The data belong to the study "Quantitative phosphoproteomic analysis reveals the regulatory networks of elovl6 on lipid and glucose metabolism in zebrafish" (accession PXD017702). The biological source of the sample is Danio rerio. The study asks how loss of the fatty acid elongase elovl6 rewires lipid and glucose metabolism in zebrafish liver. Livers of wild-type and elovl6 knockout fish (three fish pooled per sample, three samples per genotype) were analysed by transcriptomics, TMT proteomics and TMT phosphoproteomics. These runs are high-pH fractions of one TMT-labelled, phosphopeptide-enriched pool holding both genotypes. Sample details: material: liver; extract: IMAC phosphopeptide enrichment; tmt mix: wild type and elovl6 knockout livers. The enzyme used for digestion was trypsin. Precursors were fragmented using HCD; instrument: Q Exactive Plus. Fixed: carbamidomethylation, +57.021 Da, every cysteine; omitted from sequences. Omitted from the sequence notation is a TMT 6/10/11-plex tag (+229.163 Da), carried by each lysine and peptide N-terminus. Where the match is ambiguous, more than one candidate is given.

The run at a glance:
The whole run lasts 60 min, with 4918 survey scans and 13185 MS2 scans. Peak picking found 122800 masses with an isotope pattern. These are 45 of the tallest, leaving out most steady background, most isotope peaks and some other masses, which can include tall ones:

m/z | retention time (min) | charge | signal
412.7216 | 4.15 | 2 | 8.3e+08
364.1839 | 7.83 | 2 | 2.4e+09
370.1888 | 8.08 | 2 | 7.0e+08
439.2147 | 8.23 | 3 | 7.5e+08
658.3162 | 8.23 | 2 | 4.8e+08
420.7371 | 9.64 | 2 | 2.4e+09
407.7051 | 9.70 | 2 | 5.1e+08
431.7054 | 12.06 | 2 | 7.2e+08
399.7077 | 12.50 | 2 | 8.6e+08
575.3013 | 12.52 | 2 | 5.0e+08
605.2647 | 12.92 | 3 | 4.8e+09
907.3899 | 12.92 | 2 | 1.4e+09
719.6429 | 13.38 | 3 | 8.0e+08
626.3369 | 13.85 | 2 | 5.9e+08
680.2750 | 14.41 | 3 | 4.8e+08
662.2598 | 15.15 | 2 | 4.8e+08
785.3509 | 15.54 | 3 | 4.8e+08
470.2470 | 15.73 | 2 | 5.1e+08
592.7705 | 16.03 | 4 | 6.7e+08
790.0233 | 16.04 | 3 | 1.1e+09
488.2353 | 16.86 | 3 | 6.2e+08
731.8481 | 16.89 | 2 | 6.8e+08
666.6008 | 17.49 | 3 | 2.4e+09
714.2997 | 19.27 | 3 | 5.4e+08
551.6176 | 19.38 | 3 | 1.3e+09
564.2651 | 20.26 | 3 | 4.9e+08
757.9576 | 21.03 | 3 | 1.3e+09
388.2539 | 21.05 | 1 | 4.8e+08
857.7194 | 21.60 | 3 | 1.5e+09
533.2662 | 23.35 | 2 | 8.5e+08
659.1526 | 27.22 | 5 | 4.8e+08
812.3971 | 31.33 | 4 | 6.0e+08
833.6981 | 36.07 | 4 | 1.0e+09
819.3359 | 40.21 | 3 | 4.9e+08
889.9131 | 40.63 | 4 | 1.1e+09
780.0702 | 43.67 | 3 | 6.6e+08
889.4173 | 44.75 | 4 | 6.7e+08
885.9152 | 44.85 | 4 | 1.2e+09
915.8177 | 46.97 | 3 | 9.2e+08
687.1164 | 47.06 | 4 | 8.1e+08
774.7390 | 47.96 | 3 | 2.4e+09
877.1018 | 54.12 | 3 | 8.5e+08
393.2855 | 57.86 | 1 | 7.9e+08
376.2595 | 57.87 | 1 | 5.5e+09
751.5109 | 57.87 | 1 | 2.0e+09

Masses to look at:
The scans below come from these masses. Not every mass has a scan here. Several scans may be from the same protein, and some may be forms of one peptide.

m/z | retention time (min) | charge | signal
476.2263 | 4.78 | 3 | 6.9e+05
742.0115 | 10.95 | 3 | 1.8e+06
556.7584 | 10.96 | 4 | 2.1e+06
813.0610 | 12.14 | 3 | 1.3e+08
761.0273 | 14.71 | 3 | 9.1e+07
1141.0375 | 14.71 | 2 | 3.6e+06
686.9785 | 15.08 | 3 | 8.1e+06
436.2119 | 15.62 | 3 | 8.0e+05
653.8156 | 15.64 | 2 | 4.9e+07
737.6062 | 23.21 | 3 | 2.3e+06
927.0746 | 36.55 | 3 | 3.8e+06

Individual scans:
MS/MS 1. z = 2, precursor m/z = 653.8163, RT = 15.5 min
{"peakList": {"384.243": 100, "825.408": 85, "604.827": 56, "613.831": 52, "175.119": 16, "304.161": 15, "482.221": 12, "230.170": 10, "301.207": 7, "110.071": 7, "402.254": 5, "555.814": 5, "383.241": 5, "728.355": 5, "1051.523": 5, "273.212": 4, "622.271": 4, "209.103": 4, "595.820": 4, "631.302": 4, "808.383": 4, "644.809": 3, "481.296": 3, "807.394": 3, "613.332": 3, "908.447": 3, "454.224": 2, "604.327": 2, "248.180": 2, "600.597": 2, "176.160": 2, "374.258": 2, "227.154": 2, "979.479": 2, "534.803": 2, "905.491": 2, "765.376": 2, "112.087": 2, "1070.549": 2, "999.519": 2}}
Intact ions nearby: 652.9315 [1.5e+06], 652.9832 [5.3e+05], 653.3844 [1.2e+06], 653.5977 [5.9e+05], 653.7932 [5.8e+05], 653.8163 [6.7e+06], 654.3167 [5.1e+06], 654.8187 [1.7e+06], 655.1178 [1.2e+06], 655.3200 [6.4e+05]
What each peak is:
175.119  y1 +R
304.161  y2 +E
631.302  y5 +PTE
728.355  y6 +P
825.408  y7 +P
301.207  b1 +A
482.221  b2 +T[Phospho]
807.394  y7-H2O
808.383  y7-NH3
908.447  y8-H3PO4
384.243  b2-H3PO4
481.296  b3-H3PO4
905.491  b7-H3PO4
273.212  a1
454.224  a2
604.827  parent-H3PO4++
644.809  parent-H2O++
112.087  Imm-R-NH3
230.170  whole tag
Assignment: AT[Phospho]PPPTEER
Posterior probability: 95%

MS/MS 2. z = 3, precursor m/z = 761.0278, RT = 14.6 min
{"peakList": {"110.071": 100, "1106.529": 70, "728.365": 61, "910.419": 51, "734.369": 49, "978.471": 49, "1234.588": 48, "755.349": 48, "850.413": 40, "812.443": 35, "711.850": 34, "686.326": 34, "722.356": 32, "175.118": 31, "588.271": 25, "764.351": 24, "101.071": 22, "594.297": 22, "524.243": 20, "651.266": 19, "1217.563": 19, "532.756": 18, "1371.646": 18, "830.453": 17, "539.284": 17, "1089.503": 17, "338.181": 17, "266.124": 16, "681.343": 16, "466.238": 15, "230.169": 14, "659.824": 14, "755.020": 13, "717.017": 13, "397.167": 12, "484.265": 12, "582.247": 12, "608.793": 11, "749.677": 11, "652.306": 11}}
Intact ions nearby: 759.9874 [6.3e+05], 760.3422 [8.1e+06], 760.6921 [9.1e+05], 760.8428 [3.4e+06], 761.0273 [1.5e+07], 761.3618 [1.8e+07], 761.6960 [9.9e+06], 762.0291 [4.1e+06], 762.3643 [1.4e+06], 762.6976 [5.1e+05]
What each peak is:
175.118  y1 +R
338.181  y2 +Y
466.238  y3 +Q
594.297  y4 +Q
722.356  y5 +Q
850.413  y6 +Q
978.471  y7 +Q
1106.529  y8 +Q
1234.588  y9 +Q
1371.646  y10 +H
686.326  y10++
397.167  b1 +S[Phospho]
582.247  b3 +GQ
910.419  b6 +SLQ
524.243  b7++ +H
588.271  b8++ +Q
652.306  b9++ +Q
1089.503  y8-NH3
1217.563  y9-NH3
484.265  b3-H3PO4
651.266  b4-H2O
764.351  b5-H2O
812.443  b6-H3PO4
539.284  b8-H3PO4++
728.365  parent-H3PO4+++
755.020  parent-H2O+++
755.349  parent-NH3+++
266.124  int. QH
101.071  Imm-Q
110.071  Imm-H
230.169  whole tag
Assignment: S[Phospho]GQSLQHQQQQQQQYR
Posterior probability: 99%

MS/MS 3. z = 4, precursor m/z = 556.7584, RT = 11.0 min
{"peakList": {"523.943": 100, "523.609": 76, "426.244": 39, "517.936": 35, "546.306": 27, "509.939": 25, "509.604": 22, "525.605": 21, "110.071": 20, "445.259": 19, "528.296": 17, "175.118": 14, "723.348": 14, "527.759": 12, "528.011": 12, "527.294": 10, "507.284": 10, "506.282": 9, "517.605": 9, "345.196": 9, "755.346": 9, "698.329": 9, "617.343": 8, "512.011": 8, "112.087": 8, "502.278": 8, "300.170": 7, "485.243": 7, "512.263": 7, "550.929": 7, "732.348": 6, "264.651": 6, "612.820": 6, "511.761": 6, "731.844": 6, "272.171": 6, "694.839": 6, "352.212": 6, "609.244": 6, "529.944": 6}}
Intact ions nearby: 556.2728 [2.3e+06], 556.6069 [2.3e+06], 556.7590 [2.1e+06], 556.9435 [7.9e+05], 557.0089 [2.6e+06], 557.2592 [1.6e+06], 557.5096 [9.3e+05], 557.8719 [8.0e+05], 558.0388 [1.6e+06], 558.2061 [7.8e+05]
What each peak is:
175.118  y1 +R
272.171  y2 +P
426.244  y4 +PG
527.294  y5 +T
445.259  b3 +SGA
546.306  b4 +T
617.343  b5 +A
698.329  y14-H3PO4++
755.346  y16-H3PO4++
528.296  b4-H2O
731.844  b15-H3PO4++
110.071  Imm-H
112.087  Imm-R-NH3
732.348  b15-H3PO4++ 13C
Assignment: SGATAGGGM[Oxidation]GSRGS[Phospho]THTPGPR
Posterior probability: 40%
Close rivals: SGATAGGGM[Oxidation]GS[Phospho]RGSTHTPGPR (prob. 25%); SGATAGGGM[Oxidation]GSRGST[Phospho]HTPGPR (prob. 20%)
Too few site-determining ions to place the modification firmly.

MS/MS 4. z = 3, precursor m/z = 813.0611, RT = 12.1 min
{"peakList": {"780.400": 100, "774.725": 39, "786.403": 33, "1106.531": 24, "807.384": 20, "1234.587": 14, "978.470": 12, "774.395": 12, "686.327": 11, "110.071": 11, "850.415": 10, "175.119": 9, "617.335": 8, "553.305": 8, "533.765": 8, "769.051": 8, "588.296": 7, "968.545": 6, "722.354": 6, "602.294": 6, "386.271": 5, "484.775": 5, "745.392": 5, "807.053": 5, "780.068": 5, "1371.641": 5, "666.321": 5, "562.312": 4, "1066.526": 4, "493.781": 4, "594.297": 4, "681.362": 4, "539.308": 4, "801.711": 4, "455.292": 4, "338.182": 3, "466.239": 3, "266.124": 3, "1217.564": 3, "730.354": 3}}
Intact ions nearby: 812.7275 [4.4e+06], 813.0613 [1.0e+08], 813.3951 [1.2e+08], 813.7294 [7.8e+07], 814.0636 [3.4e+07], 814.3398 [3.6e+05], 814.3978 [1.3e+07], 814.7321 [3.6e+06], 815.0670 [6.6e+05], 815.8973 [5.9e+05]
Against scan 2, this peptide measures about 156.10 Da heavier. The peaks in common include scan 2's y4, y5, y6, y7, y8, y9, y10 and y10++. Moved by the same mass, divided by the ion's charge: scan 2's b6 to 1066.526 (b7 here), b7++ to 602.294 (b8++ here), b8++ to 666.321 (b9++ here), b9++ to 730.354 (b10++ here).
What each peak is:
175.119  y1 +R
338.182  y2 +Y
466.239  y3 +Q
594.297  y4 +Q
722.354  y5 +Q
850.415  y6 +Q
978.470  y7 +Q
1106.531  y8 +Q
1234.587  y9 +Q
1371.641  y10 +H
686.327  y10++
386.271  b1 +R
1066.526  b7
533.765  b7++
602.294  b8++ +H
666.321  b9++ +Q
730.354  b10++ +Q
1217.564  y9-NH3
455.292  b2-H3PO4
968.545  b7-H3PO4
484.775  b7-H3PO4++
553.305  b8-H3PO4++
617.335  b9-H3PO4++
681.362  b10-H3PO4++
745.392  b11-H3PO4++
780.400  parent-H3PO4+++
807.053  parent-H2O+++
807.384  parent-NH3+++
266.124  int. QH
110.071  Imm-H
Assignment: RS[Phospho]GQSLQHQQQQQQQYR
Posterior probability: 65%
Close rivals: RSGQS[Phospho]LQHQQQQQQQYR (prob. 35%)
Too few site-determining ions to place the modification firmly.

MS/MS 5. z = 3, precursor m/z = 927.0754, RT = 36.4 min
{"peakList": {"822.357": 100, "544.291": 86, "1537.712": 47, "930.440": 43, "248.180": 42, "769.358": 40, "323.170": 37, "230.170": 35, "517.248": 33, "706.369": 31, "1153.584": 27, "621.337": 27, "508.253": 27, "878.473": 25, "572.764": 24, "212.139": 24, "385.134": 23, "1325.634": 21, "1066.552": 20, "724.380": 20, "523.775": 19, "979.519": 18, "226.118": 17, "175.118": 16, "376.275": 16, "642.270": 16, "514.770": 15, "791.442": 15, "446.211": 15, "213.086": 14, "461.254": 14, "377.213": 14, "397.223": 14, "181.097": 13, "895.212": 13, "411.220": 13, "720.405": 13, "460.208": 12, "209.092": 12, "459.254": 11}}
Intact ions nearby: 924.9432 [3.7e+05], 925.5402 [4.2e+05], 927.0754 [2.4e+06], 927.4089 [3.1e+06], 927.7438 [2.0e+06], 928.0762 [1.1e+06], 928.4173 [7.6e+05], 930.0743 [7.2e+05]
What each peak is:
175.118  y1 +R
377.213  y3 +TT
508.253  y4 +M
621.337  y5 +I
720.405  y6 +V
791.442  y7 +A
878.473  y8 +S
979.519  y9 +T
1066.552  y10 +S
1153.584  y11 +S
1325.634  y13 +GD
1537.712  y15 +PN[Deamidated]
769.358  y15++
930.440  y18++ +PPQ
461.254  b3 +SGS
642.270  b4 +T[Phospho]
544.291  b4-H3PO4
822.357  b6-H3PO4
213.086  int. PN[Deamidated]
226.118  int. PQ
323.170  int. PPQ
385.134  int. PN[Deamidated]GD
230.170  whole tag
Assignment: SGST[Phospho]PT[Phospho]PPQPN[Deamidated]GDSSTSAVIMTTR
Posterior probability: 90%

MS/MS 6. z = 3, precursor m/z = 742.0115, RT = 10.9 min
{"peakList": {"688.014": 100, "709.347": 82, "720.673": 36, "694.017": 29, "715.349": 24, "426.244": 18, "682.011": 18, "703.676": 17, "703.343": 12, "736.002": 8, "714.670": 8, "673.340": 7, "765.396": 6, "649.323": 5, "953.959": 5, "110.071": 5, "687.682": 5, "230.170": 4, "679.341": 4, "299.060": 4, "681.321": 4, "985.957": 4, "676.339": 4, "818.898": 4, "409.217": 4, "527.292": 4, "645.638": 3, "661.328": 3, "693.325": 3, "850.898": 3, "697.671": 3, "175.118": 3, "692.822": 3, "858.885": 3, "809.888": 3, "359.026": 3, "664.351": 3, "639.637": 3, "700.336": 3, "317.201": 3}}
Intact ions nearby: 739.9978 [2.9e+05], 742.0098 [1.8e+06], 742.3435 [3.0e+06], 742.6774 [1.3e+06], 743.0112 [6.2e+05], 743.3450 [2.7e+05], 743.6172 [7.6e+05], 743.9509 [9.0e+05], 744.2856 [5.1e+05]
What each peak is:
175.118  y1 +R
426.244  y4 +PGP
527.292  y5 +T
664.351  y6 +H
765.396  y7 +T
317.201  b1 +S
409.217  y4-NH3
681.321  b14-H3PO4++
850.898  b17-H3PO4++
709.347  parent-H3PO4+++
720.673  parent-CH4SO+++
736.002  parent-H2O+++
110.071  Imm-H
230.170  whole tag
Assignment: SGATAGGGM[Oxidation]GSRGS[Phospho]THTPGPR
Posterior probability: 40%
Close rivals: SGAT[Phospho]AGGGM[Oxidation]GSRGSTHTPGPR (prob. 20%); SGATAGGGM[Oxidation]GS[Phospho]RGSTHTPGPR (prob. 20%); S[Phospho]GATAGGGM[Oxidation]GSRGSTHTPGPR (prob. 10%)
Too few site-determining ions to place the modification firmly.

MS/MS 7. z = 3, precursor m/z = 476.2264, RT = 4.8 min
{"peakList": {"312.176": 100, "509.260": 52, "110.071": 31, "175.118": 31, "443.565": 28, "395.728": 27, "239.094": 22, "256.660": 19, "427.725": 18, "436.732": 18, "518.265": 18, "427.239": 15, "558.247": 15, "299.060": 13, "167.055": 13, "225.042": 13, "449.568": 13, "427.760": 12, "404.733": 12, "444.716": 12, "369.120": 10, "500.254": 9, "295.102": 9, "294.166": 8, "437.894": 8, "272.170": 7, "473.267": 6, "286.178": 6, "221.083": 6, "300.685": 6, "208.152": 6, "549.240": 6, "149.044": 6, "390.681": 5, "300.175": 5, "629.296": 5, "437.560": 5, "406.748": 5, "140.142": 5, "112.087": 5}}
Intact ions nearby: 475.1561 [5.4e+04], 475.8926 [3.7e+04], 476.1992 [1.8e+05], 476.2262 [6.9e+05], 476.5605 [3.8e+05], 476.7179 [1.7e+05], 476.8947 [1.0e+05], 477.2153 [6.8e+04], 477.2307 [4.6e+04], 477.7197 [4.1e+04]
What each peak is:
175.118  y1 +R
312.176  y2 +H
629.296  y5 +TTD
558.247  b8++
294.166  y2-H2O
256.660  b3-H3PO4++
300.175  b4-H3PO4++
390.681  b5-H2O++
509.260  b8-H3PO4++
549.240  b8-H2O++
443.565  parent-H3PO4+++
110.071  Imm-H
112.087  Imm-R-NH3
Assignment: RGS[Phospho]STTTDHR
Posterior probability: 85%
Close rivals: RGSS[Phospho]TTTDHR (prob. 15%)
Too few site-determining ions to place the modification firmly.

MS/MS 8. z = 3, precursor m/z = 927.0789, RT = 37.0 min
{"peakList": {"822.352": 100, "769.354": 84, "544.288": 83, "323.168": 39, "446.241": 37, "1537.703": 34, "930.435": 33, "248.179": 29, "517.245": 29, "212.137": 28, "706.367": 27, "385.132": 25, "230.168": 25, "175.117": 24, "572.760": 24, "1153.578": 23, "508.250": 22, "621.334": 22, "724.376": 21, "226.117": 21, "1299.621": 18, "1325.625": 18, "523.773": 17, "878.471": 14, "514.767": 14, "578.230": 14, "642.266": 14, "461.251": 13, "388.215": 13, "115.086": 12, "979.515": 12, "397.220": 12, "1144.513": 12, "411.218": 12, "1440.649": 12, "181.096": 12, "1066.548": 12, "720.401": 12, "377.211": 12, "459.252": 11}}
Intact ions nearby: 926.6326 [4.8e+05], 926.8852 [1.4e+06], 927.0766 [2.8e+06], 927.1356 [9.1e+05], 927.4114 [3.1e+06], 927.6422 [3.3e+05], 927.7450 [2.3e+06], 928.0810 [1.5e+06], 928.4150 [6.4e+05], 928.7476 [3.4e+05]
Same precursor as scan 5. Shared peaks include that scan's y8, y9, y10, y11, y13, y15, y15++ and y18++.
What each peak is:
175.117  y1 +R
377.211  y3 +TT
508.250  y4 +M
621.334  y5 +I
720.401  y6 +V
878.471  y8 +SA
979.515  y9 +T
1066.548  y10 +S
1153.578  y11 +S
1325.625  y13 +GD
1440.649  y14 +N[Deamidated]
1537.703  y15 +P
769.354  y15++
930.435  y18++ +PPQ
461.251  b3 +SGS
642.266  b4 +T[Phospho]
544.288  b4-H3PO4
822.352  b6-H3PO4
1144.513  b9-H3PO4
226.117  int. PQ
323.168  int. PPQ
385.132  int. PN[Deamidated]GD
230.168  whole tag
Assignment: SGST[Phospho]PT[Phospho]PPQPN[Deamidated]GDSSTSAVIMTTR
Posterior probability: 90%

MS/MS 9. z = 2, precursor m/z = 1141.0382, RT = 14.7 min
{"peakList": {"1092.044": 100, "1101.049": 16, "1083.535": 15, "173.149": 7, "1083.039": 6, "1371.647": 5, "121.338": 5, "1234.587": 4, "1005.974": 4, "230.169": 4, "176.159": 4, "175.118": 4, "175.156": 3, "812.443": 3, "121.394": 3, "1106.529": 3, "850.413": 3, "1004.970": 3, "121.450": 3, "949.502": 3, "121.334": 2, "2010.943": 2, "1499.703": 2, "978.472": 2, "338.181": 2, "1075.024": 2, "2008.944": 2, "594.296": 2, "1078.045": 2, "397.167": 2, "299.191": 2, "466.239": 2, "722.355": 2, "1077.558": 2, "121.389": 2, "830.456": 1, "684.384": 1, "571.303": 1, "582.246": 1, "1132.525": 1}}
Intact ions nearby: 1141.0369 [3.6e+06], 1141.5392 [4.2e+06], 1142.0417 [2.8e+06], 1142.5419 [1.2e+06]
The same neutral mass as scan 2, in a different charge state and at about the same time. The peaks in common include that scan's y3, y4, y5, y6, y7, y8, y9 and y10.
What each peak is:
175.118  y1 +R
338.181  y2 +Y
466.239  y3 +Q
594.296  y4 +Q
722.355  y5 +Q
850.413  y6 +Q
978.472  y7 +Q
1106.529  y8 +Q
1234.587  y9 +Q
1371.647  y10 +H
1499.703  y11 +Q
397.167  b1 +S[Phospho]
582.246  b3 +GQ
571.303  b4-H3PO4
684.384  b5-H3PO4
812.443  b6-H3PO4
949.502  b7-H3PO4
1077.558  b8-H3PO4
1092.044  parent-H3PO4++
1132.525  parent-NH3++
230.169  whole tag
Assignment: S[Phospho]GQSLQHQQQQQQQYR
Posterior probability: 99%

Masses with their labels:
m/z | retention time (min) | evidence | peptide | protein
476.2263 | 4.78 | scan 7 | RGS[Phospho]STTTDHR (site uncertain) | eif4g1b
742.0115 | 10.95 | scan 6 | SGATAGGGM[Oxidation]GSRGS[Phospho]THTPGPR (site uncertain) | eif4g1b
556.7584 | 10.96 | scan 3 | SGATAGGGM[Oxidation]GSRGS[Phospho]THTPGPR (site uncertain) | eif4g1b
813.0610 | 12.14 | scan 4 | RS[Phospho]GQSLQHQQQQQQQYR (site uncertain) | eif4g1b
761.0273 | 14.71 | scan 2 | S[Phospho]GQSLQHQQQQQQQYR | eif4g1b
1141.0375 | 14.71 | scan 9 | S[Phospho]GQSLQHQQQQQQQYR | eif4g1b
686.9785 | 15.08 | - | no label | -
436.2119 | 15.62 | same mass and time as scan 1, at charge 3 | AT[Phospho]PPPTEER | eif4g1b
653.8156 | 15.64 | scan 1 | AT[Phospho]PPPTEER | eif4g1b
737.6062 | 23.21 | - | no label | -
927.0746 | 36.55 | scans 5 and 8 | SGST[Phospho]PT[Phospho]PPQPN[Deamidated]GDSSTSAVIMTTR | eif4g1b

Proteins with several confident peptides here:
- Scans 1, 2, 3, 4, 5, 6, 7, 8 and 9: 6 peptides of Eukaryotic translation initiation factor 4 gamma 1-like isoform X1 (eif4g1b, A0AC58HE06). These scans cover residues 240-263, 550-558, 759-775, 1093-1113 and 1288-1297 of its 1693 residues.